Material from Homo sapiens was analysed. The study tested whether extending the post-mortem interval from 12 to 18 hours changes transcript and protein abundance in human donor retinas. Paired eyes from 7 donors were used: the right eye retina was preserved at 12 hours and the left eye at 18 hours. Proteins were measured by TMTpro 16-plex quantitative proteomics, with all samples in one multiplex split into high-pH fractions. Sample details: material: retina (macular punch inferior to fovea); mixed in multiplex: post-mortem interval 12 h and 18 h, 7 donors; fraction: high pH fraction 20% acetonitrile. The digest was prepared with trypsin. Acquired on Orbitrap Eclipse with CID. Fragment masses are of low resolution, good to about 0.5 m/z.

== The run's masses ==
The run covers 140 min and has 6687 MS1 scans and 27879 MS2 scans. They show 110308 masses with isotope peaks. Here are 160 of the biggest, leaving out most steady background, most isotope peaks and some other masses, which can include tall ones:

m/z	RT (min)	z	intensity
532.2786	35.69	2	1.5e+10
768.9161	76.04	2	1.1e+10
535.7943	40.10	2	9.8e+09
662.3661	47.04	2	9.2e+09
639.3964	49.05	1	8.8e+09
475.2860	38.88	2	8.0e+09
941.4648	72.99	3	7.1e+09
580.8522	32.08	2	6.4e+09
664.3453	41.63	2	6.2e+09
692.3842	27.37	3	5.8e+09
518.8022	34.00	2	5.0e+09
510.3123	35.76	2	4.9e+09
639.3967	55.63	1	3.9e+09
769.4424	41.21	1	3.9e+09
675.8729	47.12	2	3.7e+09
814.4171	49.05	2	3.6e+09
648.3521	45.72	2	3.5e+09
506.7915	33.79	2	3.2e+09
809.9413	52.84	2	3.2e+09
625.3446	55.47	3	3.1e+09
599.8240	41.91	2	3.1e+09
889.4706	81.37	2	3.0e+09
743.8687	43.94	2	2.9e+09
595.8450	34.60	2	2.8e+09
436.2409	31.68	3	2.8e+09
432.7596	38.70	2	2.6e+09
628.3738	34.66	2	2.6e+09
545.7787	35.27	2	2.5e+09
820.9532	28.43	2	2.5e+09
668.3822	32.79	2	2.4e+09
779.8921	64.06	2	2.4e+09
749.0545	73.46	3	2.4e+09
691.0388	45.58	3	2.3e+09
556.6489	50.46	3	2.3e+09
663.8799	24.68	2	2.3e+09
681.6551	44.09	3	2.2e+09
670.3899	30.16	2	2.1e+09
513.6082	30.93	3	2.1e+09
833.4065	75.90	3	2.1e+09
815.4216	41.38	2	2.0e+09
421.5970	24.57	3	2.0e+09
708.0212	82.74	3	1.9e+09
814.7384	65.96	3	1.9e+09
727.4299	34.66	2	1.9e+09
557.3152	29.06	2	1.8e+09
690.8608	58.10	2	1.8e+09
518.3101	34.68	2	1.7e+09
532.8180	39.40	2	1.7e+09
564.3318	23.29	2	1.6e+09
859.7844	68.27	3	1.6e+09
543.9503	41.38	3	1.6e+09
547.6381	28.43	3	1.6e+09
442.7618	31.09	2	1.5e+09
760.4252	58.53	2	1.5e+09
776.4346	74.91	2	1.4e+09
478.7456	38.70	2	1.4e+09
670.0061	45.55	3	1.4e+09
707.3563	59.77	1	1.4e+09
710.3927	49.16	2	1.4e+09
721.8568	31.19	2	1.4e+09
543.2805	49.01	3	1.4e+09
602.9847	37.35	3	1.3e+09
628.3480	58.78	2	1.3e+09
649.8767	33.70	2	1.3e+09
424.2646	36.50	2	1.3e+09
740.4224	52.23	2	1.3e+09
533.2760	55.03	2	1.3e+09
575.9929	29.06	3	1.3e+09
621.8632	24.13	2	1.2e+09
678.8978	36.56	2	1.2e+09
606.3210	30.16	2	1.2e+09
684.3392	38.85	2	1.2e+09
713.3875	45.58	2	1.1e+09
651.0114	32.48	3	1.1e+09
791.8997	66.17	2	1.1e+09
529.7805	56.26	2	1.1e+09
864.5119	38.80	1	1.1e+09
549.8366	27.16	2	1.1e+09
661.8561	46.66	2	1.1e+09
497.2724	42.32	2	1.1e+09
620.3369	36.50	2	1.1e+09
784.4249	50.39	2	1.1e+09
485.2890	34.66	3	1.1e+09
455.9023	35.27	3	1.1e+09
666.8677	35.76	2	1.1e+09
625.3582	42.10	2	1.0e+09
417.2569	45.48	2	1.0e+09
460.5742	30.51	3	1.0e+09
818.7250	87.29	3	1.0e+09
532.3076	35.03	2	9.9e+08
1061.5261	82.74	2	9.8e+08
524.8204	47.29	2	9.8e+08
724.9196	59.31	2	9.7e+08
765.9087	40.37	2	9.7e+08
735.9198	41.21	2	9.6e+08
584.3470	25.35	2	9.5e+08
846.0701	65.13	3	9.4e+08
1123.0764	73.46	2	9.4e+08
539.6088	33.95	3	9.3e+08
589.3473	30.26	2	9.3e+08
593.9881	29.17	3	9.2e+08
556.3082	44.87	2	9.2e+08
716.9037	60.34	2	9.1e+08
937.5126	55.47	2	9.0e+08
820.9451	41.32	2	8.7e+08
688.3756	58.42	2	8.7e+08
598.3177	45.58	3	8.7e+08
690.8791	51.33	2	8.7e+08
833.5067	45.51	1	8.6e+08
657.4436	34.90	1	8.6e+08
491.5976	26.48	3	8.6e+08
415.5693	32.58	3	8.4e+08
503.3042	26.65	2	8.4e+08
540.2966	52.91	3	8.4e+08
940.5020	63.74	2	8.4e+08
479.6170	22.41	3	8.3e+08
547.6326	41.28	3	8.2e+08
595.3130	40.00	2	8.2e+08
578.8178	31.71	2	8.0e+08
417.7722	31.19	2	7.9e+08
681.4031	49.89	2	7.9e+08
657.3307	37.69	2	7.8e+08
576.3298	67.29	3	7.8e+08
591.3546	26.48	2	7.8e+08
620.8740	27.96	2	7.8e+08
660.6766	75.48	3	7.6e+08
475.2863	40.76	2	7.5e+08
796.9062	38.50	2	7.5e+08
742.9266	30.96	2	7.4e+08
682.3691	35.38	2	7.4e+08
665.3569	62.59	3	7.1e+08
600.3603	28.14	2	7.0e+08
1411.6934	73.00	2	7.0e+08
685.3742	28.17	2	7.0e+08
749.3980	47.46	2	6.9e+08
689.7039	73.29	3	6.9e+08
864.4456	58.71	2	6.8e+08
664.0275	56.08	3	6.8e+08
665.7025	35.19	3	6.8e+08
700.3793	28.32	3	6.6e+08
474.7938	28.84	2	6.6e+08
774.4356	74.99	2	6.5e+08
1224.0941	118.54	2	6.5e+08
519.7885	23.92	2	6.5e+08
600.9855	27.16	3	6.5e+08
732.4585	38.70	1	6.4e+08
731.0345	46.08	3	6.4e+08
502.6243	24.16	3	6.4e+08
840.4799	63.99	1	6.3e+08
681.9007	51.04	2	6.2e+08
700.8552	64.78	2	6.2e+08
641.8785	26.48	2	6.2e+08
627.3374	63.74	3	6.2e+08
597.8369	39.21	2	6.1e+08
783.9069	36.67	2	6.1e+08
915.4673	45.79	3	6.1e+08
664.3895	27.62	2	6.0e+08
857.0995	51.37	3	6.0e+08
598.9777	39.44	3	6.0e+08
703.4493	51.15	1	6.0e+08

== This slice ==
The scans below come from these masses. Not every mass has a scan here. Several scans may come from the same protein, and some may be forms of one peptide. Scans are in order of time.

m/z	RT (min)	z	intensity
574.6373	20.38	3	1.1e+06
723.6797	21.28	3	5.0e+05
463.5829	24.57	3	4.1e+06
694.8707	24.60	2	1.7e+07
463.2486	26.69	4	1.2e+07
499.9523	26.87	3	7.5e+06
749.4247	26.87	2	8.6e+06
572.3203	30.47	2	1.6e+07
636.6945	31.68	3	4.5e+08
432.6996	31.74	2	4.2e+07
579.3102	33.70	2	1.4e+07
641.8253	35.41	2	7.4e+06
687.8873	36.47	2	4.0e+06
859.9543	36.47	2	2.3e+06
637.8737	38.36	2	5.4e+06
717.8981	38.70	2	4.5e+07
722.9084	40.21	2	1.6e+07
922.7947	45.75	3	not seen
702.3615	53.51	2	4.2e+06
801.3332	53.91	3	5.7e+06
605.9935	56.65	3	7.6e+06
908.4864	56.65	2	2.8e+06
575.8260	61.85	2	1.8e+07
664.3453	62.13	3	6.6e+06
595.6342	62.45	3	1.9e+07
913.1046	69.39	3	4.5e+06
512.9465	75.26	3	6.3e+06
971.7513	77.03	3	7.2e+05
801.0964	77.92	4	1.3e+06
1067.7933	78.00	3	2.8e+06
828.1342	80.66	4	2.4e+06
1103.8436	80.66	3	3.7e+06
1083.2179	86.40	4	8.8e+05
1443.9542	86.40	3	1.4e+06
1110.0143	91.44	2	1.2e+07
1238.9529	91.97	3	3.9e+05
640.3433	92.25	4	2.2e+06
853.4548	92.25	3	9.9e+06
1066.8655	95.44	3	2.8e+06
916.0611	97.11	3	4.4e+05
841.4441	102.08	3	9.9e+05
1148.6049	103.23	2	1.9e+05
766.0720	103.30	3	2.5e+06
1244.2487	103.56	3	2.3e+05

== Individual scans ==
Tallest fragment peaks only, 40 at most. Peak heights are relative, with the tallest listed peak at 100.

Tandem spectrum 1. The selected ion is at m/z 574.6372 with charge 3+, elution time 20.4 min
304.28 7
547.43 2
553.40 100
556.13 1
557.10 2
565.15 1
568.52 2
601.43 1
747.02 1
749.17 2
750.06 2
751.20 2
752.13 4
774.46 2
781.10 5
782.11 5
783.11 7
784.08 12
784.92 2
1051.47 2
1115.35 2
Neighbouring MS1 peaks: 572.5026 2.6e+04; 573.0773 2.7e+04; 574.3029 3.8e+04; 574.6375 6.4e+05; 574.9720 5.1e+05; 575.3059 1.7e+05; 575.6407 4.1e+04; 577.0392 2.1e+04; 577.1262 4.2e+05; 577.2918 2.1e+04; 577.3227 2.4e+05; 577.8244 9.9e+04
What each peak is:
ion	m/z
b8	1115.35
Sequence: [TMTpro]-SEGSM[Oxidation]STDK[TMTpro]R
Posterior probability: 90%
Protein: SAFB-like transcription modulator (SLTM, Q9NWH9)

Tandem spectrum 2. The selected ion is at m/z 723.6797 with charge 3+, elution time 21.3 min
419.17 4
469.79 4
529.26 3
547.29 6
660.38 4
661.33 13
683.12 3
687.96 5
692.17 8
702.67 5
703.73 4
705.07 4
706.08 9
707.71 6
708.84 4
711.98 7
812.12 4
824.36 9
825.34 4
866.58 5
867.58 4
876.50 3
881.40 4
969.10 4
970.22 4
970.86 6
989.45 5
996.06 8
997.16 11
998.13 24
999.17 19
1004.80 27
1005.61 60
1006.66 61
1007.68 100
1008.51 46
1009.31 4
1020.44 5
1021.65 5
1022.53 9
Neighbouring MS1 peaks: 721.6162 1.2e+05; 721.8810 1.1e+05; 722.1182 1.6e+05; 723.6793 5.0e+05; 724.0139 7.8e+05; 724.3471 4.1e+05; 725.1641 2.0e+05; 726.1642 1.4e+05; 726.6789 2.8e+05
What each peak is:
ion	m/z
b1	419.17
b2	547.29
b4	661.33
b5	824.36
b6	881.40
b18++	998.13
b5 M+1	825.34
Sequence: [TMTpro]-NQGGYGGSSSSSSYGSGR[Methyl]R
Posterior probability: 35%
Runners-up: something unlisted - 65%
Protein: Heterogeneous nuclear ribonucleoprotein A1 (HNRNPA1, P09651) (or a close relative), if the peptide is right

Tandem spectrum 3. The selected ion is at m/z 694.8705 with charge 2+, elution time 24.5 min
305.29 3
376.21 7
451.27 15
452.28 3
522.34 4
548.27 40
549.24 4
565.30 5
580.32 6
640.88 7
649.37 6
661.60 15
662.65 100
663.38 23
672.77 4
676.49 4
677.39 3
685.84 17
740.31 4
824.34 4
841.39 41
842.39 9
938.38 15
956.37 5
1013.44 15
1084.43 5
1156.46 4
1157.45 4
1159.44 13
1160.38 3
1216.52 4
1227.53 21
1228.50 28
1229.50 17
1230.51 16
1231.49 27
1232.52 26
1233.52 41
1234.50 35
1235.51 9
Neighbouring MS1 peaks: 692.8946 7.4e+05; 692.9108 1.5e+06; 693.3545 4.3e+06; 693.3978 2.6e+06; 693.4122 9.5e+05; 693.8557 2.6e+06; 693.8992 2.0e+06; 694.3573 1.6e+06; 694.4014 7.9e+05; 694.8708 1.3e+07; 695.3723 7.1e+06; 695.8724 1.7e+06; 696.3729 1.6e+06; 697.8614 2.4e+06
What each peak is:
ion	m/z
y1	451.27
y2	580.32
y3	740.31
y4	841.39
y5	956.37
y6	1013.44
b1	376.21
b3	548.27
b4	649.37
b6	938.38
y4-NH3	824.34
precursor-H2O++	685.84
y1 M+1	452.28
b3 M+1	549.24
y4 M+1	842.39
Sequence: [TMTpro]-AGDTC[Carbamidomethyl]EK[TMTpro]
Posterior probability: 99%
Protein: Serine incorporator 5 (SERINC5, Q86VE9)

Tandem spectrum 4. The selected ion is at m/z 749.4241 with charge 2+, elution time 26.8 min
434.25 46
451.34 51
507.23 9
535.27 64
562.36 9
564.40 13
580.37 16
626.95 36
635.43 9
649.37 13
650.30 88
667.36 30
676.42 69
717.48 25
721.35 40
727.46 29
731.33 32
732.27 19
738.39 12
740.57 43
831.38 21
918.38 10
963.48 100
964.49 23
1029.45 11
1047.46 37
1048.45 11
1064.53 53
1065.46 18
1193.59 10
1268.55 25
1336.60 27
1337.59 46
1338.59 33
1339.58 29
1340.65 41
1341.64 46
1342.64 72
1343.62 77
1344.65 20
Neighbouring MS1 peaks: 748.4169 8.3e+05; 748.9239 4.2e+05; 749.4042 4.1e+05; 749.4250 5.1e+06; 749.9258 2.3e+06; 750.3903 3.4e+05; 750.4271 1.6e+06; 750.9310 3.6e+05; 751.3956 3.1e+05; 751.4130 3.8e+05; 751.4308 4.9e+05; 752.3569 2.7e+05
What each peak is:
ion	m/z
y1	451.34
y2	580.37
y3	667.36
y4	738.39
y6	963.48
y7	1064.53
b1	434.25
b2	535.27
b5	831.38
b6	918.38
b7	1047.46
y2-H2O	562.36
y3-H2O	649.37
y3-NH3	650.30
b7-H2O	1029.45
a2	507.23
precursor-H2O++	740.57
y6 M+1	964.49
b7 M+1	1048.45
y7 M+1	1065.46
Sequence: [TMTpro]-ETPQASEK[TMTpro]
Posterior probability: 99%
Protein: G protein-regulated inducer of neurite outgrowth 1 (GPRIN1, Q7Z2K8)

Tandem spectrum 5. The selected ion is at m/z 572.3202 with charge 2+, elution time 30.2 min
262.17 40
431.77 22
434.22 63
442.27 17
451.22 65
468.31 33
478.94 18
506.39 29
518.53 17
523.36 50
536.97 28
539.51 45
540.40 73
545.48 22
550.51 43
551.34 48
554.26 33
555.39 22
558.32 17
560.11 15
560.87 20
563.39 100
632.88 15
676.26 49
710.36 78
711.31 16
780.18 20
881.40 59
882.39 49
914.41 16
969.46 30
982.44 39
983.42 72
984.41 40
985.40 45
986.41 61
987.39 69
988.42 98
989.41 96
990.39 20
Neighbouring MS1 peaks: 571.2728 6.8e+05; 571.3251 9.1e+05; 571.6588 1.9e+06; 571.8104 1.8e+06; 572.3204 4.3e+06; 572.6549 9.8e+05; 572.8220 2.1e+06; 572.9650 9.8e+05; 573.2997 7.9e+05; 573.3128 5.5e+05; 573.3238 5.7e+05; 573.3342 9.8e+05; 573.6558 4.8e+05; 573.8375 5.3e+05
What each peak is:
ion	m/z
y4	434.22
y6	676.26
b1	468.31
b3	710.36
b6	969.46
b3 M+1	711.31
Sequence: [TMTpro]-YIETSAR
Posterior probability: 95%
Protein: Ras-related protein Rab-39B (RAB39B, Q96DA2)

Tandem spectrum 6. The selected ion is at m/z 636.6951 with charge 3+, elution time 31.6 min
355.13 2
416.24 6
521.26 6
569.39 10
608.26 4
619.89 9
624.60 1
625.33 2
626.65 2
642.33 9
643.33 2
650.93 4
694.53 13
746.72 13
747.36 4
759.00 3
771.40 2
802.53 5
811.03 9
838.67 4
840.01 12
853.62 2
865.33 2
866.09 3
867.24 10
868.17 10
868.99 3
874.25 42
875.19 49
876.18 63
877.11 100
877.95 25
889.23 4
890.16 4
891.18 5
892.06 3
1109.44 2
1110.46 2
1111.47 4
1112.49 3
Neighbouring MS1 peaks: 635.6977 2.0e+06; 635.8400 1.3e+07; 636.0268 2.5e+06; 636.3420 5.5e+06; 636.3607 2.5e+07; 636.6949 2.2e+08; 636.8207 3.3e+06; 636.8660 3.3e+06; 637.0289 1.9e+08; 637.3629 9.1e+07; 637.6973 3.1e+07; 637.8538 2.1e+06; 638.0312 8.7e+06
What each peak is:
ion	m/z
y3	416.24
y5	642.33
y6	771.40
y8++	650.93
y9++	694.53
y10++	759.00
b2	521.26
b3	608.26
b5++	569.39
b8++	746.72
b9++	811.03
b10++	867.24
y5 M+1	643.33
Sequence: [TMTpro]-SESPK[TMTpro]EPEQLR
Posterior probability: 99%
Protein: Heterogeneous nuclear ribonucleoprotein A1 (HNRNPA1, P09651) (or a close relative)

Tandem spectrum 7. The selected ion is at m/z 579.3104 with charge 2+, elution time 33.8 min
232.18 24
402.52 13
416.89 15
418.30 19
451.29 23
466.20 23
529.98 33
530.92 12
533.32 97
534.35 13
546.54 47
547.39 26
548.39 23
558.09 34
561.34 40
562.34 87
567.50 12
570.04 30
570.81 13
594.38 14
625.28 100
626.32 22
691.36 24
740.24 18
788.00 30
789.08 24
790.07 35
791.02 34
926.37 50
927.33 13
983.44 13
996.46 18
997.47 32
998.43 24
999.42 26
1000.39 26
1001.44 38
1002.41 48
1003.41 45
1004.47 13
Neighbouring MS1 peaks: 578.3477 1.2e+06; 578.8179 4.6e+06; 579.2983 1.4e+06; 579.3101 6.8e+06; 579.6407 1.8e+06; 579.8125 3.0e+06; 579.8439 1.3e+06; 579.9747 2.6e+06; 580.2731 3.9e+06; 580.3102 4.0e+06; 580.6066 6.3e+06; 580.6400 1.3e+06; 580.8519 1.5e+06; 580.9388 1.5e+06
What each peak is:
ion	m/z
y2	232.18
y6	740.24
b1	418.30
b5	926.37
b6	983.44
y5-NH3	594.38
precursor-H2O++	570.04
b5 M+1	927.33
Sequence: [TMTpro]-IESYEGR
Posterior probability: 30%
Runners-up: something unlisted - 70%
Protein: STARD3 N-terminal-like protein (STARD3NL, O95772), if the peptide is right

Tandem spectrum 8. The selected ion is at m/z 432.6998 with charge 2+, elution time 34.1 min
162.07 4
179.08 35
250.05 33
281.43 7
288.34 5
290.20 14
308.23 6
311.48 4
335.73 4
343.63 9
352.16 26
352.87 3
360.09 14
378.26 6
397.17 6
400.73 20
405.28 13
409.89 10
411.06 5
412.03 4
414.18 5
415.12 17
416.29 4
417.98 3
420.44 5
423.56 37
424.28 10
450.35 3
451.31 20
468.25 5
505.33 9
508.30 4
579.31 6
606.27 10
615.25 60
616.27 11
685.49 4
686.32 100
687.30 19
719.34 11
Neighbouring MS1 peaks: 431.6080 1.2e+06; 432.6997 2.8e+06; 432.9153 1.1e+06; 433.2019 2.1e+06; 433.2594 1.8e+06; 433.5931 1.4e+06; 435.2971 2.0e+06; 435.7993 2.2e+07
What each peak is: none
Sequence: no peptide assigned

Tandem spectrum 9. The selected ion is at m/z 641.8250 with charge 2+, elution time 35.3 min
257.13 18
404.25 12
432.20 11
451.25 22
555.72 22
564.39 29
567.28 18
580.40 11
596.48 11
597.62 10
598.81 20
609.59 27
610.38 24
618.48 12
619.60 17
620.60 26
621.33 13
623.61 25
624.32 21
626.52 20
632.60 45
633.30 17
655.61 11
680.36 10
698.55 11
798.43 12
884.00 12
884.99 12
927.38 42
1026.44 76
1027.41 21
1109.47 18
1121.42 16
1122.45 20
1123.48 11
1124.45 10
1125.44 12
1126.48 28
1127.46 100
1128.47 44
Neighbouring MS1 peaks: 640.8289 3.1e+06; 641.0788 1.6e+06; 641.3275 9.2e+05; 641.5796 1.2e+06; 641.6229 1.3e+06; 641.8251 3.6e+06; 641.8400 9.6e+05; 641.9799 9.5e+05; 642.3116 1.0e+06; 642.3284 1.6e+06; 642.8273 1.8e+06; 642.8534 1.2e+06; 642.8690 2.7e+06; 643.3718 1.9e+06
What each peak is:
ion	m/z
y2	257.13
b1	404.25
b2	567.28
b4	798.43
b5	927.38
b6	1026.44
b7	1127.46
b7-H2O	1109.47
precursor-H2O++	632.60
b6 M+1	1027.41
b7 M+1	1128.47
Sequence: [TMTpro]-VYAC[Carbamidomethyl]EVTH
Posterior probability: 99%
Protein: Immunoglobulin kappa light chain (P0DOX7) (or a close relative)

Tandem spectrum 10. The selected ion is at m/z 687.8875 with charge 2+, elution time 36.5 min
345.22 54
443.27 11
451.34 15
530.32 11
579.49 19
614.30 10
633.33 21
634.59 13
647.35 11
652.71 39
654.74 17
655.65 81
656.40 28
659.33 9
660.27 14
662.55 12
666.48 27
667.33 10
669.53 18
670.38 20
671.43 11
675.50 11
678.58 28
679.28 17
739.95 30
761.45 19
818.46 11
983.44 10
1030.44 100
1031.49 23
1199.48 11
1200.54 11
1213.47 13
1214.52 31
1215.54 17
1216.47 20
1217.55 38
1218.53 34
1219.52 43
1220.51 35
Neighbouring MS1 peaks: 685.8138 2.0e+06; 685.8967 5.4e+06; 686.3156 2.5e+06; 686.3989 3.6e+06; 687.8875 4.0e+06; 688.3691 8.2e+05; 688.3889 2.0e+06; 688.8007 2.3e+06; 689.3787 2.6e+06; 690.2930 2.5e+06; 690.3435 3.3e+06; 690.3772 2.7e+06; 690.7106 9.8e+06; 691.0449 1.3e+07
What each peak is:
ion	m/z
y3	345.22
y6	614.30
y9	983.44
b3	633.33
b4	761.45
b5	818.46
b7	1030.44
y4-NH3	443.27
b7 M+1	1031.49
Sequence: [TMTpro]-SLQQGPDGLR
Posterior probability: 99%
Protein: TRIO and F-actin-binding protein (TRIOBP, Q9H2D6)

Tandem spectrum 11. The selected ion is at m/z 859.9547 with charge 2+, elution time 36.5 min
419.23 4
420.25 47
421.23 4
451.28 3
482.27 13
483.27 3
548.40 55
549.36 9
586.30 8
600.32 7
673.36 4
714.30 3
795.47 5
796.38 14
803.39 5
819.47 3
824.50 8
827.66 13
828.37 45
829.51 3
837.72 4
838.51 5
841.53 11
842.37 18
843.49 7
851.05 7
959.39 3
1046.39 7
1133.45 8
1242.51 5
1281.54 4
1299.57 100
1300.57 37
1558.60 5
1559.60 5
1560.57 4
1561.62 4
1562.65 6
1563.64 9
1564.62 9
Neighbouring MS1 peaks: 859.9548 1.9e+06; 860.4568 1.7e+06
What each peak is:
ion	m/z
y6	586.30
y8	714.30
y11	959.39
y12	1046.39
y14	1242.51
y15	1299.57
b1	420.25
b4	673.36
b10	1133.45
y15-H2O	1281.54
a6	819.47
precursor-H2O++	851.05
b1 M+1	421.23
y15 M+1	1300.57
Sequence: [TMTpro]-N[Deamidated]GPVSSGTGAPGSLGR
Posterior probability: 75%
Runners-up: something unlisted - 25%
Protein: G protein-regulated inducer of neurite outgrowth 1 (GPRIN1, Q7Z2K8), if the peptide is right

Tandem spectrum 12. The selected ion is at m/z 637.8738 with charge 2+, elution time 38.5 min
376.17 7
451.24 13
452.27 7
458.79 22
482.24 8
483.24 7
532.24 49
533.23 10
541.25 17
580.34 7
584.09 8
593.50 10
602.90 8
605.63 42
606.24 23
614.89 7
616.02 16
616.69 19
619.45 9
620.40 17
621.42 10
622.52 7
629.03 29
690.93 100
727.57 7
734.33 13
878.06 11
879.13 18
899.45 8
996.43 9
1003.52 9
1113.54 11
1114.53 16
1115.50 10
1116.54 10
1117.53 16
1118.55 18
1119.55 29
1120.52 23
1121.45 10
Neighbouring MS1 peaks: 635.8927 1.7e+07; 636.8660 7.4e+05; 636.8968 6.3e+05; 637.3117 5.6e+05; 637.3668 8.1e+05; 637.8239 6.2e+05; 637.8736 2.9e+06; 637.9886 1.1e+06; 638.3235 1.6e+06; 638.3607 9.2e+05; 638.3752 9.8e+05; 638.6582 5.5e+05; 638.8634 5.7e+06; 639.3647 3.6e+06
What each peak is:
ion	m/z
y5	541.25
y9	899.45
b1	376.17
b4	605.63
b5	734.33
b8	1003.52
precursor-H2O++	629.03
Sequence: [TMTpro]-AAGTEVGLPR
Posterior probability: 45%
Runners-up: something unlisted - 55%
Protein: Proline-rich protein 36 (PRR36, Q9H6K5), if the peptide is right

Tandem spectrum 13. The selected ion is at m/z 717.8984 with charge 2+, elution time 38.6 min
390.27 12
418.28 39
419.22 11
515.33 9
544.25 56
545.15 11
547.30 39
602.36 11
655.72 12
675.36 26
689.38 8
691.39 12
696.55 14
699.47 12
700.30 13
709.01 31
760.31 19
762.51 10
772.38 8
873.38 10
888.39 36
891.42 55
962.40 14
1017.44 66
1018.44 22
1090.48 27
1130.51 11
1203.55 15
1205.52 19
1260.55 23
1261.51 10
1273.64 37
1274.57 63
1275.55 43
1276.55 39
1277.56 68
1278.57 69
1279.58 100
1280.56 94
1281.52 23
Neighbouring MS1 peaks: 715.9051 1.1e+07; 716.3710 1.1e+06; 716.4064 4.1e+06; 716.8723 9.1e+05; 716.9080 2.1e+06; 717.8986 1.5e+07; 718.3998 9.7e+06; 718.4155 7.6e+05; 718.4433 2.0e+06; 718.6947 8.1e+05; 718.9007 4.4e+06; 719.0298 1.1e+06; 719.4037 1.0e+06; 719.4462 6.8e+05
What each peak is:
ion	m/z
y5	544.25
y7	760.31
y8	888.39
y9	1017.44
b1	418.28
b2	547.30
b3	675.36
b4	762.51
b5	891.42
b6	962.40
b7	1090.48
b8	1203.55
b9	1260.55
b5-H2O	873.38
a1	390.27
precursor-H2O++	709.01
b1 M+1	419.22
y5 M+1	545.15
y9 M+1	1018.44
b9 M+1	1261.51
Sequence: [TMTpro]-LEQSEAQLGR
Posterior probability: 99%
Protein: COP9 signalosome complex subunit 5 (COPS5, Q92905)

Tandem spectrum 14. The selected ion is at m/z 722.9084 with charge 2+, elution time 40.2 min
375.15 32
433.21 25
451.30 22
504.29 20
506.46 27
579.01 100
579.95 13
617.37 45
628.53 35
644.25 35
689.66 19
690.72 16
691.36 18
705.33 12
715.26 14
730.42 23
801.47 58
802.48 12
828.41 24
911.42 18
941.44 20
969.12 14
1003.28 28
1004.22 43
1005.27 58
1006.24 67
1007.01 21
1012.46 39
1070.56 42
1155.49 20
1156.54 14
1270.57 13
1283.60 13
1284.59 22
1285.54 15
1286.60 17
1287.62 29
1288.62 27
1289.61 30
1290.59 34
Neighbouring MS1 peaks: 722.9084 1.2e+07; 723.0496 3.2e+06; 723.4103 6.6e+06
What each peak is:
ion	m/z
y3	375.15
y6	644.25
y7	715.26
y8	828.41
y9	941.44
y10	1012.46
b1	433.21
b2	504.29
b3	617.37
b4	730.42
b5	801.47
b8	1070.56
b10	1270.57
b5 M+1	802.48
Sequence: [TMTpro]-QALIAPGDAER
Posterior probability: 99%
Protein: Talin-2 (TLN2, Q9Y4G6)

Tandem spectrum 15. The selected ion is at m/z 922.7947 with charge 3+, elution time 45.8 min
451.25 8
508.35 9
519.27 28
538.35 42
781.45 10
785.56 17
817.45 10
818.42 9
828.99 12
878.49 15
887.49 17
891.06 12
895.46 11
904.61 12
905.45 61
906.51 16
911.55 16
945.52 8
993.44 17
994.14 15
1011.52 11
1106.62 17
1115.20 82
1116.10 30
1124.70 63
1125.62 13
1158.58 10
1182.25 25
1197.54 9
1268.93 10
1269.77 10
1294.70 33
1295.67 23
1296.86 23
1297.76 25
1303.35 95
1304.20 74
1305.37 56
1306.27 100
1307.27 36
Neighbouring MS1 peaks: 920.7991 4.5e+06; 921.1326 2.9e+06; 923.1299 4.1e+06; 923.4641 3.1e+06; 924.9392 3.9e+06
What each peak is:
ion	m/z
y1	451.25
y2	538.35
y4	781.45
y6	1011.52
y8	1197.54
y14++	911.55
y18++	1124.70
y19++	1182.25
b2	519.27
b5	817.45
b6	945.52
b12++	785.56
b13++	828.99
b14++	878.49
b18++	1115.20
b19++	1158.58
b16++ or y6-H2O	993.44
Sequence: [TMTpro]-VDNALQSGNSQESVTEQDSK[TMTpro] with a sodium ion in place of a proton (+21.982 Da) (unlocalised)
Posterior probability: 40%
Runners-up: something unlisted - 60%
Protein: Immunoglobulin kappa light chain (P0DOX7) (or a close relative), if the peptide is right

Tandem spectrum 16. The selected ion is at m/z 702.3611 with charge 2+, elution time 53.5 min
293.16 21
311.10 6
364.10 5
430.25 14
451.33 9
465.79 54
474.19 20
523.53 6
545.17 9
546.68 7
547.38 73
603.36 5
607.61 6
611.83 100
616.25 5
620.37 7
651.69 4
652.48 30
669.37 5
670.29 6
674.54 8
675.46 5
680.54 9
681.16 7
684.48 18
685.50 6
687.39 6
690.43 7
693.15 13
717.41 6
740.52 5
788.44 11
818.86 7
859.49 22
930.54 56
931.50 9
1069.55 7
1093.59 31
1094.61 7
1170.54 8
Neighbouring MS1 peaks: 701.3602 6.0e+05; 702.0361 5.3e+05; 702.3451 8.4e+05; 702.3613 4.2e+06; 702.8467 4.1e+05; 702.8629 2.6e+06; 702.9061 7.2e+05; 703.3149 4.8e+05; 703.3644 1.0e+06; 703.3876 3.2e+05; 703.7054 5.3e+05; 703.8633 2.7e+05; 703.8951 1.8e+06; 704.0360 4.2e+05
What each peak is:
ion	m/z
y2	311.10
y3	474.19
y4	545.17
y5	616.25
y6	687.39
b4	717.41
b5	788.44
b6	859.49
b7	930.54
b8	1093.59
y2-H2O	293.16
y6-H2O	669.37
precursor-H2O++	693.15
b7 M+1	931.50
b8 M+1	1094.61
Sequence: [TMTpro]-VNAQAAAYEY
Posterior probability: 99%
Protein: COP9 signalosome complex subunit 5 (COPS5, Q92905)

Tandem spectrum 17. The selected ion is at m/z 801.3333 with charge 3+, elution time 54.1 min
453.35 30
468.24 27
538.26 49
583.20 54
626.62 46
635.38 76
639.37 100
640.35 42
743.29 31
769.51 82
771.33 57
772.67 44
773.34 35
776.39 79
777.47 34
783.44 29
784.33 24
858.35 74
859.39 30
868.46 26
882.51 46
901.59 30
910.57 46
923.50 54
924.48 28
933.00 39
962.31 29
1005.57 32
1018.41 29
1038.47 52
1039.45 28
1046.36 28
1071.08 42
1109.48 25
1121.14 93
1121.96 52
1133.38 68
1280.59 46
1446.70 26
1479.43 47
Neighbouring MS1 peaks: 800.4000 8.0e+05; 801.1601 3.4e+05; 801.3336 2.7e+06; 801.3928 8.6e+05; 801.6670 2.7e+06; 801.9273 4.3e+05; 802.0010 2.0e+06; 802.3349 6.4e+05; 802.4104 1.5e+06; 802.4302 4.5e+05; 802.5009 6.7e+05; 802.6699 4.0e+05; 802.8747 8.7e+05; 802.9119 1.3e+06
What each peak is:
ion	m/z
y4	538.26
y5	639.37
y6	776.39
y7	923.50
y8	1038.47
y9	1109.48
y10++	635.38
y12++	772.67
y14++	910.57
b1	468.24
b2	583.20
b3	743.29
b4	858.35
b5	1018.41
b6	1133.38
b9	1479.43
b11++	882.51
b12++	933.00
b14++	1071.08
y14-H2O++	901.59
y5 M+1	640.35
y6 M+1	777.47
b4 M+1	859.39
y7 M+1	924.48
y8 M+1	1039.45
Sequence: [TMTpro]-YDC[Carbamidomethyl]DC[Carbamidomethyl]DC[Carbamidomethyl]ADFHTYLSR
Posterior probability: 99%
Protein: Gamma-crystallin S (CRYGS, P22914)

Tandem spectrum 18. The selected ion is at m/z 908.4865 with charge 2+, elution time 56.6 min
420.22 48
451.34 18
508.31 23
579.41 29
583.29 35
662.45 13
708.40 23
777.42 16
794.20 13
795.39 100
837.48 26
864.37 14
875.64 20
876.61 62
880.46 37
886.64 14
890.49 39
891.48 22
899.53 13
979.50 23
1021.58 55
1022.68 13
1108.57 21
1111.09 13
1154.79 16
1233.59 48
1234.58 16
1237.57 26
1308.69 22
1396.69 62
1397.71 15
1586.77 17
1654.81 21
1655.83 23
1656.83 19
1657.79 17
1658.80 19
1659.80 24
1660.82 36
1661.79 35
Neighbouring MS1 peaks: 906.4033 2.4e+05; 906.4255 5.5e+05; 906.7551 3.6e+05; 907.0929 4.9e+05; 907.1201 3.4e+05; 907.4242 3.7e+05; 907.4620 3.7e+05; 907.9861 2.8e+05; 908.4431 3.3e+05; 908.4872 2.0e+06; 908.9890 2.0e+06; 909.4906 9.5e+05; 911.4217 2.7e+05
What each peak is:
ion	m/z
y1	451.34
y2	508.31
y3	579.41
y4	708.40
y5	837.48
y7	1021.58
y9	1233.59
y10	1396.69
b1	420.22
b2	583.29
b4	795.39
b6	979.50
b7	1108.57
b8	1237.57
b9	1308.69
b3-H2O	662.45
b4-H2O	777.42
b5-H2O	890.49
precursor-H2O++	899.53
y7 M+1	1022.68
y9 M+1	1234.58
y10 M+1	1397.71
Sequence: [TMTpro]-DYPDLAEEAGK[TMTpro]
Posterior probability: 99%
Protein: Sterol carrier protein 2 (SCP2, P22307)

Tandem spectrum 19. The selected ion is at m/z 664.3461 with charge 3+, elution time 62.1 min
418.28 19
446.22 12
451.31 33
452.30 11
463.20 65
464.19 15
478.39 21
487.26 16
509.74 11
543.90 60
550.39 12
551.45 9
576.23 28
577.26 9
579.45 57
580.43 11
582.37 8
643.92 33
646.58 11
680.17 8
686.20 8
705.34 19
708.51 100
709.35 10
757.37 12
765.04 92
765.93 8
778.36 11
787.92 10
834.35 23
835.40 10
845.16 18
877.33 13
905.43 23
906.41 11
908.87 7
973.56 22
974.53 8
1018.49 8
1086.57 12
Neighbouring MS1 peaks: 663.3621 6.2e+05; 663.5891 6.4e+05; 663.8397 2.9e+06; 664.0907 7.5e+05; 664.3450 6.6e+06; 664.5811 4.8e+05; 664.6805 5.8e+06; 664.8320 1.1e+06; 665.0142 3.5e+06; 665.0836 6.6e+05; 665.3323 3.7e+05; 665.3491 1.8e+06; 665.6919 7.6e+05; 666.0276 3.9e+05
What each peak is:
ion	m/z
y3	463.20
y4	576.23
y5	705.34
y6	834.35
y7	905.43
y8	1018.49
y8++	509.74
b1	418.28
b5	757.37
b7	973.56
b7++	487.26
b8	1086.57
b8++	543.90
b9++	579.45
b10++	643.92
b11++	708.51
b12++	765.04
b13++	845.16
b14++	908.87
y14-H2O++	778.36
b7-H2O++	478.39
y3 M+1	464.19
y4 M+1	577.26
y6 M+1	835.40
y7 M+1	906.41
b7 M+1	974.53
Sequence: [TMTpro]-LGPGQSEIAEELC[Carbamidomethyl]QR
Posterior probability: 99%
Protein: Myomegalin (PDE4DIP, Q5VU43)

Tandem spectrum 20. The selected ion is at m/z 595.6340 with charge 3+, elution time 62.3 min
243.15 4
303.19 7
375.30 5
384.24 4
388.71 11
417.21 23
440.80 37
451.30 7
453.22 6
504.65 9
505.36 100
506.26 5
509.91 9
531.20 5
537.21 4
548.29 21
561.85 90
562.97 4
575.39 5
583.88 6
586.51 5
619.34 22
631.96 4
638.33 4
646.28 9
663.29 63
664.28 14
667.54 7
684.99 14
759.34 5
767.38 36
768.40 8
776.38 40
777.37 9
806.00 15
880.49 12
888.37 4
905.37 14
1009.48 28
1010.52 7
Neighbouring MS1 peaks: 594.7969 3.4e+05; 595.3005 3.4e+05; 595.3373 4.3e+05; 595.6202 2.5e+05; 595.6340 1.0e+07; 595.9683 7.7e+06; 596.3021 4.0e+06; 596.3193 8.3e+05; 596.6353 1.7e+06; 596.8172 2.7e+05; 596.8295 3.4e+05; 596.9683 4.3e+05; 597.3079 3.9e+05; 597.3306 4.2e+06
What each peak is:
ion	m/z
y2	303.19
y3	417.21
y4	548.29
y5	663.29
y6	776.38
y6++	388.71
y7	905.37
y7++	453.22
y8++	509.91
b2	537.21
b3	638.33
b4	767.38
b5	880.49
b5++	440.80
b6	1009.48
b6++	505.36
b7++	561.85
b8++	619.34
b9++	684.99
b11++	806.00
y4-NH3	531.20
y5-NH3	646.28
y6-NH3	759.34
y7-NH3	888.37
y5 M+1	664.28
b4 M+1	768.40
y6 M+1	777.37
b6 M+1	1010.52
Sequence: [TMTpro]-TMTELEIDMNQR
Posterior probability: 99%
Protein: Ubiquitin carboxyl-terminal hydrolase 5 (USP5, P45974)

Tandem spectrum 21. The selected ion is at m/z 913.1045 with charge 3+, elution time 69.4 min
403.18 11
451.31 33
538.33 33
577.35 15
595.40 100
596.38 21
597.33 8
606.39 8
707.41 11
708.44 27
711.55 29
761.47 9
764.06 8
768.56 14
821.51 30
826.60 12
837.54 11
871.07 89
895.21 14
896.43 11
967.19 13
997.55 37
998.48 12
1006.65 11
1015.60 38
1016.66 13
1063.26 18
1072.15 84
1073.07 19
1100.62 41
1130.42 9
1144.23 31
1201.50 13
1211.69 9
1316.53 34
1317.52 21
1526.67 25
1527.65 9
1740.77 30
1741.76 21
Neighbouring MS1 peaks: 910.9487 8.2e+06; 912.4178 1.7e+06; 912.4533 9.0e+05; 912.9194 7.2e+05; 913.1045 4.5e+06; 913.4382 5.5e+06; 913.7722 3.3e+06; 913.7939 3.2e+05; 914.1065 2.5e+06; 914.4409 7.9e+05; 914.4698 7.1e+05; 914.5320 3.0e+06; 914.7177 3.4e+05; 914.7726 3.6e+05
What each peak is:
ion	m/z
y1	451.31
y2	538.33
y3	595.40
y4	708.44
y5	837.54
y6	997.55
y8	1211.69
y8++	606.39
y10++	711.55
y12++	826.60
b8	1201.50
b9	1316.53
b10++	707.41
b11	1526.67
b11++	764.06
b12++	821.51
b13	1740.77
b13++	871.07
b15++	1015.60
b16++	1072.15
b17++	1100.62
b18++	1144.23
y3-H2O	577.35
b15-H2O++	1006.65
y3 M+1	596.38
y6 M+1	998.48
b9 M+1	1317.52
b11 M+1	1527.65
b13 M+1	1741.76
Sequence: [TMTpro]-STNC[Carbamidomethyl]FGDN[Deamidated]DPIDVC[Carbamidomethyl]EIGSK[TMTpro]
Posterior probability: 65%
Runners-up: [TMTpro]-STN[Deamidated]C[Carbamidomethyl]FGDNDPIDVC[Carbamidomethyl]EIGSK[TMTpro] - 30%
Protein: Inorganic pyrophosphatase 2, mitochondrial (PPA2, Q9H2U2)

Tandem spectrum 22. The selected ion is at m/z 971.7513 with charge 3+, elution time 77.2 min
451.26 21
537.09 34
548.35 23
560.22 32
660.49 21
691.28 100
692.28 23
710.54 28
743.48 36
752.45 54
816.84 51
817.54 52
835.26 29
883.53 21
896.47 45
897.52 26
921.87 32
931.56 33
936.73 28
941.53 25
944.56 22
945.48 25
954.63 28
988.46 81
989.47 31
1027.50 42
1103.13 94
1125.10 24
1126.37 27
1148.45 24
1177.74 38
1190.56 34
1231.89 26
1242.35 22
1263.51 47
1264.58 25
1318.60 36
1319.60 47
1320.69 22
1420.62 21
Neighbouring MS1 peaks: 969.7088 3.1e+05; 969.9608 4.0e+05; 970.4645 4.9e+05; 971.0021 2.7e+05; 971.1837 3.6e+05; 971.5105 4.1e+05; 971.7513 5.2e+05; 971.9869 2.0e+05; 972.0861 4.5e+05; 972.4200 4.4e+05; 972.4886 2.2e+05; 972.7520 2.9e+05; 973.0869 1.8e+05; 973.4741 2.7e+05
What each peak is:
ion	m/z
y4	560.22
y5	691.28
y8	988.46
y9	1148.45
y10	1263.51
b6	896.47
b7	1027.50
b8	1190.56
b9	1319.60
b9++	660.49
b10	1420.62
b13++	883.53
b18++	1177.74
b19++	1242.35
b11-H2O++	752.45
b12-H2O++	816.84
b14-H2O++	954.63
b17-H2O++	1103.13
y5 M+1	692.28
b6 M+1	897.52
y8 M+1	989.47
y10 M+1	1264.58
b9 M+1	1320.69
Sequence: [TMTpro]-GDFSGQMYETTEDC[Carbamidomethyl]PSIMEQFH
Posterior probability: 90%
Protein: Gamma-crystallin S (CRYGS, P22914)

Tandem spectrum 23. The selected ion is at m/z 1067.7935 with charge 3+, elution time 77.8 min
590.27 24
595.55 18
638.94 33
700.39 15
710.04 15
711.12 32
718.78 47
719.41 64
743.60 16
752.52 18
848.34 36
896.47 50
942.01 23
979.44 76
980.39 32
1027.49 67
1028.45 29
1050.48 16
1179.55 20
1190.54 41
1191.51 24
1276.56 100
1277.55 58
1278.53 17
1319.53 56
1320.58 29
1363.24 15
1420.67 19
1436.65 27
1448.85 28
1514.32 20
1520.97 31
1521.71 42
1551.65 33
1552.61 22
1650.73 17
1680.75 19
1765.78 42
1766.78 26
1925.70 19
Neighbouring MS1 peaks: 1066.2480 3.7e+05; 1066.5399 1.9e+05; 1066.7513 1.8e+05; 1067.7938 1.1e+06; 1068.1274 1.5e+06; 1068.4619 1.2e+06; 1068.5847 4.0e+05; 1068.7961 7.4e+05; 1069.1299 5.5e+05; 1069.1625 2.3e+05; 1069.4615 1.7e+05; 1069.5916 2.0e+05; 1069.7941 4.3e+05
Compared with scan 22, this peptide measures about 288.13 Da heavier. Recurring here: scan 22's b6, b7, b8, b9 and b10. Moved by the same mass: that scan's y4 to 848.34 (y6 here), y5 to 979.44 (y7 here), y8 to 1276.56 (y10 here), y9 to 1436.65 (y11 here), y10 to 1551.65 (y12 here).
What each peak is:
ion	m/z
y4	590.27
y5	719.41
y6	848.34
y7	979.44
y9	1179.55
y10	1276.56
y10++	638.94
y11	1436.65
y11++	718.78
y12	1551.65
y13	1680.75
y15++	942.01
y22++	1363.24
b6	896.47
b7	1027.49
b8	1190.54
b9	1319.53
b10	1420.67
b11	1521.71
b12	1650.73
b13	1765.78
b14	1925.70
b22++	1448.85
b23++	1514.32
y7 M+1	980.39
b7 M+1	1028.45
b8 M+1	1191.51
y10 M+1	1277.55
b9 M+1	1320.58
y12 M+1	1552.61
b13 M+1	1766.78
Sequence: [TMTpro]-GDFSGQMYETTEDC[Carbamidomethyl]PSIMEQ[Deamidated]FHMR
Posterior probability: 98%
Protein: Gamma-crystallin S (CRYGS, P22914)

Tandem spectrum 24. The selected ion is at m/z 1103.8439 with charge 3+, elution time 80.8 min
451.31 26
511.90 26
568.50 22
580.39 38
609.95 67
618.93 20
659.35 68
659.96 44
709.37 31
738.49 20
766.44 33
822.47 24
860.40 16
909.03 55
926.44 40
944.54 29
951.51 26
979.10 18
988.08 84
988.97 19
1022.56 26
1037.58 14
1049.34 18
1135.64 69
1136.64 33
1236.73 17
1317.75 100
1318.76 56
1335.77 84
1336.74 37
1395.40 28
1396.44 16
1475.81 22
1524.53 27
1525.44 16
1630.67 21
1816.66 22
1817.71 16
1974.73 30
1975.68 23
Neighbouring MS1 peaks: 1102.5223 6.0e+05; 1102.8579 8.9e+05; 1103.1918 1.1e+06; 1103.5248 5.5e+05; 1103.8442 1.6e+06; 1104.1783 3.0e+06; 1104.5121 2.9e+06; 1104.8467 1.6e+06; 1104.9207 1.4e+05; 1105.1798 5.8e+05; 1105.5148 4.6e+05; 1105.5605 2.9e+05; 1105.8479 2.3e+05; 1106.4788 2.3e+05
What each peak is:
ion	m/z
y1	451.31
y2	580.39
y4	766.44
y5	926.44
y11	1630.67
y13	1816.66
y13++	909.03
y14++	944.54
y15	1974.73
y15++	988.08
y16++	1037.58
b4	822.47
b5	951.51
b6	1022.56
b6++	511.90
b7	1135.64
b7++	568.50
b8	1236.73
b8++	618.93
b9	1335.77
y15-H2O++	979.10
b9-H2O	1317.75
b11-H2O	1475.81
y3 or b3	709.37
b7 M+1	1136.64
b9-H2O M+1	1318.76
b9 M+1	1336.74
y13 M+1	1817.71
y15 M+1	1975.68
Sequence: [TMTpro]-EQFIEAITVSAGEDDDDDEC[Carbamidomethyl]GEEK[TMTpro]
Posterior probability: 99%
Protein: Sodium/calcium exchanger 1 (SLC8A1, P32418)

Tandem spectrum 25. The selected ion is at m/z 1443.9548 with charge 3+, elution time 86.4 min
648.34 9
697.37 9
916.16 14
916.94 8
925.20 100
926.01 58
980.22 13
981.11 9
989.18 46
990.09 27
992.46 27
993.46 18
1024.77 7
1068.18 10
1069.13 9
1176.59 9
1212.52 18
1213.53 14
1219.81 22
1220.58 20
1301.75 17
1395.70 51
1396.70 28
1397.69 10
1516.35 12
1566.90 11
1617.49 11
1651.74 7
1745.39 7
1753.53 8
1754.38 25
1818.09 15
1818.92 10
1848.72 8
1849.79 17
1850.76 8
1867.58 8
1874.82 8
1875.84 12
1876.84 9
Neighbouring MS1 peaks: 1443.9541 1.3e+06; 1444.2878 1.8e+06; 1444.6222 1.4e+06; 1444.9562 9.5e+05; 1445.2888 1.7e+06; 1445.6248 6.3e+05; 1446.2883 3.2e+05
What each peak is:
ion	m/z
y6	648.34
y9	992.46
y11	1212.52
y16	1848.72
y16++	925.20
y17++	989.18
y18++	1024.77
y19++	1068.18
y22++	1219.81
y32++	1753.53
b6	697.37
b17-H2O	1874.82
b17-NH3	1875.84
y9 M+1	993.46
y11 M+1	1213.53
b17-NH3 M+1	1876.84
Sequence: [Acetyl]-SYTGFVQGSETTLQSTYSDTSAQPTC[Carbamidomethyl]DYGYGTWNSGTNR
Posterior probability: 90%
Protein: A-kinase anchor protein 8-like (AKAP8L, Q9ULX6)

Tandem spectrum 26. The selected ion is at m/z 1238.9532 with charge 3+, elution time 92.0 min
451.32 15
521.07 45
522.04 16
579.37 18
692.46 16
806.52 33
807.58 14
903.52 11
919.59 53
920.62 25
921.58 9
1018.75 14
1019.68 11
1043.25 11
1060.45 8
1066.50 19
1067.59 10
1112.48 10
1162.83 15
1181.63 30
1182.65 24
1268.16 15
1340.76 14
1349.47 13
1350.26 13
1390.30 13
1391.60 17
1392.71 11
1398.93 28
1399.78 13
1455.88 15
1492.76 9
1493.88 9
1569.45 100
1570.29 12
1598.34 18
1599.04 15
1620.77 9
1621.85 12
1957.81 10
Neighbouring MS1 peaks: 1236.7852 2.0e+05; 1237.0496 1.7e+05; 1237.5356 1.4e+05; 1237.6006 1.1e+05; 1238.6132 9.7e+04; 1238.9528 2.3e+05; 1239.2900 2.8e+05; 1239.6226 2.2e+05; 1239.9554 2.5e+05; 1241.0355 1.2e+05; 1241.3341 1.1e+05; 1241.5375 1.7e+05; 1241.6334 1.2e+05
What each peak is:
ion	m/z
y1	451.32
y2	579.37
y3	692.46
y4	806.52
y5	919.59
y6	1018.75
y18++	1162.83
b6	903.52
b7	1066.50
b8	1181.63
b10	1391.60
b11	1492.76
b12	1620.77
b22++	1349.47
b23++	1398.93
b17-H2O++	1060.45
y4 M+1	807.58
y5 M+1	920.62
y6 M+1	1019.68
b7 M+1	1067.59
b8 M+1	1182.65
b10 M+1	1392.71
b11 M+1	1493.88
Sequence: [TMTpro]-SPDLGEYDPLTQADSDESEDDLVLNLQK[TMTpro]
Posterior probability: 90%
Protein: Protein FAM234B (FAM234B, A2RU67)

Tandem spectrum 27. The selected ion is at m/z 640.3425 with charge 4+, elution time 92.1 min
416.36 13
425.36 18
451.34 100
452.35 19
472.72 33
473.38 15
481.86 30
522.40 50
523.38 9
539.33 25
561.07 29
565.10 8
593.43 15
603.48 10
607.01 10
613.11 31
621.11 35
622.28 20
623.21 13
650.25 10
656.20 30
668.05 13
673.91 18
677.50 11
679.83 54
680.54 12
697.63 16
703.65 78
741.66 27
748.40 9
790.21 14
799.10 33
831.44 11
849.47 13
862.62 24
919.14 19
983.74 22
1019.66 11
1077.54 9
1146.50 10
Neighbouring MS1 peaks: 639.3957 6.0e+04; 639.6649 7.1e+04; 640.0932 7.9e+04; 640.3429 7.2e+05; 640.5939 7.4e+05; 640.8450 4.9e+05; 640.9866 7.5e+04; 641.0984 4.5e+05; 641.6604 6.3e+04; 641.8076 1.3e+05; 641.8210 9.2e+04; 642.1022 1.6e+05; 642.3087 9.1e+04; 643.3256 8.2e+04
What each peak is:
ion	m/z
y1	451.34
y2	522.40
y3	593.43
y8++	603.48
y9++	668.05
y10++	741.66
y11++	799.10
b4	748.40
b5	849.47
b7	1077.54
b8++	613.11
b9++	677.50
b12++	862.62
b13++	919.14
b14++	983.74
b5-H2O	831.44
y1 M+1	452.35
y2 M+1	523.38
Sequence: [TMTpro]-QADETLDFEEQILEAAK[TMTpro]
Posterior probability: 99%
Protein: Talin-2 (TLN2, Q9Y4G6)

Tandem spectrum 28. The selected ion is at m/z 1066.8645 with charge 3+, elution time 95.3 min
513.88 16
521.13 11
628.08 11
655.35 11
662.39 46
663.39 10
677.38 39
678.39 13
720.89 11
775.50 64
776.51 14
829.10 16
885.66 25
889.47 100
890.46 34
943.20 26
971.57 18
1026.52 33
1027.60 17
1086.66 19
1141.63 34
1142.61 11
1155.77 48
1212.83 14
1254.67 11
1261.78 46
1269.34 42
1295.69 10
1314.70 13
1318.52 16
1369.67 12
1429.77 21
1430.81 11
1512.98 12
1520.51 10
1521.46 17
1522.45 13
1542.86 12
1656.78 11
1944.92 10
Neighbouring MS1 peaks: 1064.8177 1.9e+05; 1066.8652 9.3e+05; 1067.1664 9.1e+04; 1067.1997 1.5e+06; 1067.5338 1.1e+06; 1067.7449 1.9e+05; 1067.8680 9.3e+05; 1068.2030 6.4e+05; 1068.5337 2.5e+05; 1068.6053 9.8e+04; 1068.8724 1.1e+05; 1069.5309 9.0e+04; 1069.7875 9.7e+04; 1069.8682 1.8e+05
What each peak is:
ion	m/z
y5	677.38
y7	889.47
y8	1026.52
y8++	513.88
y9	1141.63
y10	1254.67
y10++	628.08
y11	1369.67
y12++	720.89
y14	1656.78
y14++	829.10
y15++	885.66
y16++	943.20
y21++	1212.83
y22++	1269.34
b3	662.39
b4	775.50
b6	971.57
b7	1086.66
b9	1314.70
b10	1429.77
b11	1542.86
b15	1944.92
b18++	1155.77
b20++	1261.78
b24++	1512.98
b3 M+1	663.39
y5 M+1	678.39
b4 M+1	776.51
y7 M+1	890.46
y8 M+1	1027.60
y9 M+1	1142.61
b10 M+1	1430.81
Sequence: [TMTpro]-ELDLPVDLDDISEADLDHPDLFQNR
Posterior probability: 99%
Protein: Secretogranin-2 (SCG2, P13521)

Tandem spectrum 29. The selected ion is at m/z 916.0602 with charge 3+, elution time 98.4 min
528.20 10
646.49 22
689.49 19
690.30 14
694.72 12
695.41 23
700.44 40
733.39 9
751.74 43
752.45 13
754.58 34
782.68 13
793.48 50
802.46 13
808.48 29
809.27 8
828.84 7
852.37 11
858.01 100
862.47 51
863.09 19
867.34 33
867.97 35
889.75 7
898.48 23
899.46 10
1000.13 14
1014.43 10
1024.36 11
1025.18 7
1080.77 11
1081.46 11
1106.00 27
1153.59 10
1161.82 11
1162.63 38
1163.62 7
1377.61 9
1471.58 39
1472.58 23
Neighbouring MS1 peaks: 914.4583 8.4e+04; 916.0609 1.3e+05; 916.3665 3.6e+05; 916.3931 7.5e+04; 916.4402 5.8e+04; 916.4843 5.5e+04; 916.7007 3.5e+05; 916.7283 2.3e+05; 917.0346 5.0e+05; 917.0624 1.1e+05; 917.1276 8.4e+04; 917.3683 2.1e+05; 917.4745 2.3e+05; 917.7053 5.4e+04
What each peak is:
ion	m/z
y5	700.44
b6	1014.43
b9	1377.61
b9++	689.49
b11++	802.46
b16++	1024.36
y7-H2O	852.37
b11-H2O++	793.48
a4	752.45
Sequence: [TMTpro]-DEC[Carbamidomethyl]AFSFDTPESEGGLYIC[Carbamidomethyl]MN
Posterior probability: 60%
Runners-up: something unlisted - 40%
Protein: Ubiquitin carboxyl-terminal hydrolase 5 (USP5, P45974), if the peptide is right

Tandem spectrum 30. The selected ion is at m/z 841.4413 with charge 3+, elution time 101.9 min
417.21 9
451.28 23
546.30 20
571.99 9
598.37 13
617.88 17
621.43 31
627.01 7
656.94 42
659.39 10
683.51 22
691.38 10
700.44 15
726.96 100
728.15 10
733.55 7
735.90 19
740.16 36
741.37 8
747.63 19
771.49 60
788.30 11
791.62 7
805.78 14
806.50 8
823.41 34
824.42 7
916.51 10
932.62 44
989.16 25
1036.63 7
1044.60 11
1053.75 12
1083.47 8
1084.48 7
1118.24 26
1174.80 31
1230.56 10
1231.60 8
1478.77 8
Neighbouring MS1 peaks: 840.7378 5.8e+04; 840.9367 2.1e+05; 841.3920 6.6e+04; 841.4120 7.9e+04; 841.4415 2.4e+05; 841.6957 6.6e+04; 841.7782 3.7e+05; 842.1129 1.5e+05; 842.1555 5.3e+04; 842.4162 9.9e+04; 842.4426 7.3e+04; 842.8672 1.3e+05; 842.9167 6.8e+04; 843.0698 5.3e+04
What each peak is:
ion	m/z
y3	417.21
y4	546.30
y5	659.39
y6	788.30
y7	916.51
y8	1044.60
y11++	700.44
b4	733.55
b7	1036.63
b10++	683.51
b11	1478.77
b11++	740.16
b14++	932.62
b15++	989.16
b16++	1053.75
b17++	1118.24
b18++	1174.80
y6-NH3	771.49
y11-H2O++	691.38
b9-H2O++	617.88
Sequence: [TMTpro]-SEVLSESSELLQQELEELR
Posterior probability: 99%
Protein: Thyroid receptor-interacting protein 11 (TRIP11, Q15643)

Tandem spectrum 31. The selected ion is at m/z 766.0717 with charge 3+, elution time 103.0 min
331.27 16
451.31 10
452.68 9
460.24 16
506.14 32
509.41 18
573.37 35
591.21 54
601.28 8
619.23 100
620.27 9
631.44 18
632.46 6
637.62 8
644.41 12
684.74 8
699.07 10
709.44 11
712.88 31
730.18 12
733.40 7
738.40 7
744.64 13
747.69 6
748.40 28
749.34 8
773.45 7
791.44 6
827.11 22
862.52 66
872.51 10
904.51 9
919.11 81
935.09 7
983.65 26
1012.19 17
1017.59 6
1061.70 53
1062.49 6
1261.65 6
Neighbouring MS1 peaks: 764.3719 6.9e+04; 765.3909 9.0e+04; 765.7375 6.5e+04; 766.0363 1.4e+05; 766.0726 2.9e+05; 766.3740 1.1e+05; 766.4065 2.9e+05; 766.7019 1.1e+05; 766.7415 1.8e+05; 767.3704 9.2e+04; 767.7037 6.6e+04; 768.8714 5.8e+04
What each peak is:
ion	m/z
y3	331.27
y4	460.24
y5	573.37
y6	644.41
y8	872.51
b4	791.44
b5	904.51
b6	1017.59
b8	1261.65
b9++	712.88
b11++	827.11
b12++	862.52
b13++	919.11
b14++	983.65
b15++	1012.19
b16++	1061.70
y13-H2O++	744.64
y9-H2O++ or b6++	509.41
b8++ or y11-H2O++	631.44
Sequence: [TMTpro]-QETQLLEDYVEAIEGVR
Posterior probability: 99%
Protein: Endoplasmic reticulum mannosyl-oligosaccharide 1,2-alpha-mannosidase (MAN1B1, Q9UKM7)

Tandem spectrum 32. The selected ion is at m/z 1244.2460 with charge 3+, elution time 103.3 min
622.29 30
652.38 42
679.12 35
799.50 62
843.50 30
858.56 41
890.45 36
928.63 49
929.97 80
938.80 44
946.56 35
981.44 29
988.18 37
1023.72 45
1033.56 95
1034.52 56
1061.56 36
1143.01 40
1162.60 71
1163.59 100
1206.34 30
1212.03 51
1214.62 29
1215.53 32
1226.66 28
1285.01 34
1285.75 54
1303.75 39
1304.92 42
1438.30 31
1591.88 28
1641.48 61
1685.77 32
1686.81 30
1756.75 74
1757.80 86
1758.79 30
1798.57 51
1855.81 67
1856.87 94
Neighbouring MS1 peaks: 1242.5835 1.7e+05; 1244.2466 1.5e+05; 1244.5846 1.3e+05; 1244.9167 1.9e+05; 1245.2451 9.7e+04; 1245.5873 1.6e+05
What each peak is:
ion	m/z
y3	652.38
y4	799.50
y5	946.56
y6	1033.56
y7	1162.60
y14++	988.18
y15++	1023.72
b6	858.56
b13	1685.77
b14	1756.75
b15	1855.81
b15++	928.63
b21++	1285.01
b27-H3PO4++	1591.88
precursor-H3PO4+++	1212.03
y6 M+1	1034.52
b13 M+1	1686.81
b15 M+1	1856.87
Sequence: [TMTpro]-AALGLQDS[Phospho]DDEDAAVDIDEQIESM[Oxidation]FNSK[TMTpro]
Posterior probability: 90%
Protein: Probable ATP-dependent RNA helicase DDX46 (DDX46, Q7L014)

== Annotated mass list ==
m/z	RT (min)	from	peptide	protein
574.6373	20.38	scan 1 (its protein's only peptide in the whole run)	[TMTpro]-SEGSM[Oxidation]STDK[TMTpro]R	SLTM (rests on one peptide)
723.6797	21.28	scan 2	[TMTpro]-NQGGYGGSSSSSSYGSGR[Methyl]R (only a guess)	HNRNPA1 (or a close relative), if the peptide is right
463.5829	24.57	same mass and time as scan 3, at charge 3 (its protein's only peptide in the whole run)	[TMTpro]-AGDTC[Carbamidomethyl]EK[TMTpro]	SERINC5 (rests on one peptide)
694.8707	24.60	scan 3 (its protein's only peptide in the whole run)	[TMTpro]-AGDTC[Carbamidomethyl]EK[TMTpro]	SERINC5 (rests on one peptide)
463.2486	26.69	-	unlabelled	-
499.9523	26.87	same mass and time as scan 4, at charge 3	[TMTpro]-ETPQASEK[TMTpro]	GPRIN1
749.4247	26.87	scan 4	[TMTpro]-ETPQASEK[TMTpro]	GPRIN1
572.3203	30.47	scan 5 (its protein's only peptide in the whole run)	[TMTpro]-YIETSAR	RAB39B (rests on one peptide)
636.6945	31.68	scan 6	[TMTpro]-SESPK[TMTpro]EPEQLR	HNRNPA1 (or a close relative)
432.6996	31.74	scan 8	unlabelled	-
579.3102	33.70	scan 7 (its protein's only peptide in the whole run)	[TMTpro]-IESYEGR (only a guess)	STARD3NL, if the peptide is right (rests on one peptide)
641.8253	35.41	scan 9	[TMTpro]-VYAC[Carbamidomethyl]EVTH	Immunoglobulin kappa light chain (P0DOX7) (or a close relative)
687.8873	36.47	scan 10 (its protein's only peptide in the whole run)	[TMTpro]-SLQQGPDGLR	TRIOBP (rests on one peptide)
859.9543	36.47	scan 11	[TMTpro]-N[Deamidated]GPVSSGTGAPGSLGR (uncertain)	GPRIN1, if the peptide is right
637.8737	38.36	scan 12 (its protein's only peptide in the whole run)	[TMTpro]-AAGTEVGLPR (only a guess)	PRR36, if the peptide is right (rests on one peptide)
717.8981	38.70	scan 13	[TMTpro]-LEQSEAQLGR	COPS5
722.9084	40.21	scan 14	[TMTpro]-QALIAPGDAER	TLN2
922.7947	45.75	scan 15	[TMTpro]-VDNALQSGNSQESVTEQDSK[TMTpro] and a sodium ion in place of a proton (+21.982 Da), position not fixed by the fragments (only a guess)	Immunoglobulin kappa light chain (P0DOX7) (or a close relative), if the peptide is right
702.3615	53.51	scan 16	[TMTpro]-VNAQAAAYEY	COPS5
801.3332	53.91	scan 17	[TMTpro]-YDC[Carbamidomethyl]DC[Carbamidomethyl]DC[Carbamidomethyl]ADFHTYLSR	CRYGS
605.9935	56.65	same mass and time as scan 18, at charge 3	[TMTpro]-DYPDLAEEAGK[TMTpro]	SCP2
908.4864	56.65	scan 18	[TMTpro]-DYPDLAEEAGK[TMTpro]	SCP2
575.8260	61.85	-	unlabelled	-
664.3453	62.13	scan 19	[TMTpro]-LGPGQSEIAEELC[Carbamidomethyl]QR	PDE4DIP
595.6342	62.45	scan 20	[TMTpro]-TMTELEIDMNQR	USP5
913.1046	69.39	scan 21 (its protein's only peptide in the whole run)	[TMTpro]-STNC[Carbamidomethyl]FGDN[Deamidated]DPIDVC[Carbamidomethyl]EIGSK[TMTpro] (site uncertain)	PPA2 (rests on one peptide)
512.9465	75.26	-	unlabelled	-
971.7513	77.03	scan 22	[TMTpro]-GDFSGQMYETTEDC[Carbamidomethyl]PSIMEQFH	CRYGS
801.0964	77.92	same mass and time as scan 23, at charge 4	[TMTpro]-GDFSGQMYETTEDC[Carbamidomethyl]PSIMEQ[Deamidated]FHMR	CRYGS
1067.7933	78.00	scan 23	[TMTpro]-GDFSGQMYETTEDC[Carbamidomethyl]PSIMEQ[Deamidated]FHMR	CRYGS
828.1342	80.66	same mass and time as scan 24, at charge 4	[TMTpro]-EQFIEAITVSAGEDDDDDEC[Carbamidomethyl]GEEK[TMTpro]	SLC8A1
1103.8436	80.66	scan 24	[TMTpro]-EQFIEAITVSAGEDDDDDEC[Carbamidomethyl]GEEK[TMTpro]	SLC8A1
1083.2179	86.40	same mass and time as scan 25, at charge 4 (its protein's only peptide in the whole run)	[Acetyl]-SYTGFVQGSETTLQSTYSDTSAQPTC[Carbamidomethyl]DYGYGTWNSGTNR	AKAP8L (rests on one peptide)
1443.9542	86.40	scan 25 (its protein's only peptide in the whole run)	[Acetyl]-SYTGFVQGSETTLQSTYSDTSAQPTC[Carbamidomethyl]DYGYGTWNSGTNR	AKAP8L (rests on one peptide)
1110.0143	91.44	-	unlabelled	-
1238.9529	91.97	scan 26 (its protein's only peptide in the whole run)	[TMTpro]-SPDLGEYDPLTQADSDESEDDLVLNLQK[TMTpro]	FAM234B (rests on one peptide)
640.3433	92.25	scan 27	[TMTpro]-QADETLDFEEQILEAAK[TMTpro]	TLN2
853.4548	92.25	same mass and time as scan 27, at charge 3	[TMTpro]-QADETLDFEEQILEAAK[TMTpro]	TLN2
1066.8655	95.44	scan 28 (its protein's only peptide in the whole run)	[TMTpro]-ELDLPVDLDDISEADLDHPDLFQNR	SCG2 (rests on one peptide)
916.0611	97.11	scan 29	[TMTpro]-DEC[Carbamidomethyl]AFSFDTPESEGGLYIC[Carbamidomethyl]MN (uncertain)	USP5, if the peptide is right
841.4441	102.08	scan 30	[TMTpro]-SEVLSESSELLQQELEELR	TRIP11
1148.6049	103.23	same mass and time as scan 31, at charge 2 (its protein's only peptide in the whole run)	[TMTpro]-QETQLLEDYVEAIEGVR	MAN1B1 (rests on one peptide)
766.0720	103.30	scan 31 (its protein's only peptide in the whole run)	[TMTpro]-QETQLLEDYVEAIEGVR	MAN1B1 (rests on one peptide)
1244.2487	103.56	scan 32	[TMTpro]-AALGLQDS[Phospho]DDEDAAVDIDEQIESM[Oxidation]FNSK[TMTpro]	DDX46

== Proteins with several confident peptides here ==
- Scans 13 and 16: 2 peptides of COP9 signalosome complex subunit 5 (COPS5, Q92905). These scans cover residues 107-116 and 273-282 of its 334 residues.
- Scans 14 and 27: 2 peptides of Talin-2 (TLN2, Q9Y4G6). These scans cover residues 1173-1183 and 2335-2351 of its 2542 residues.
- Scans 17, 22 and 23: 3 peptides of Gamma-crystallin S (CRYGS, P22914). These scans cover residues 21-36 and 102-125 of its 178 residues.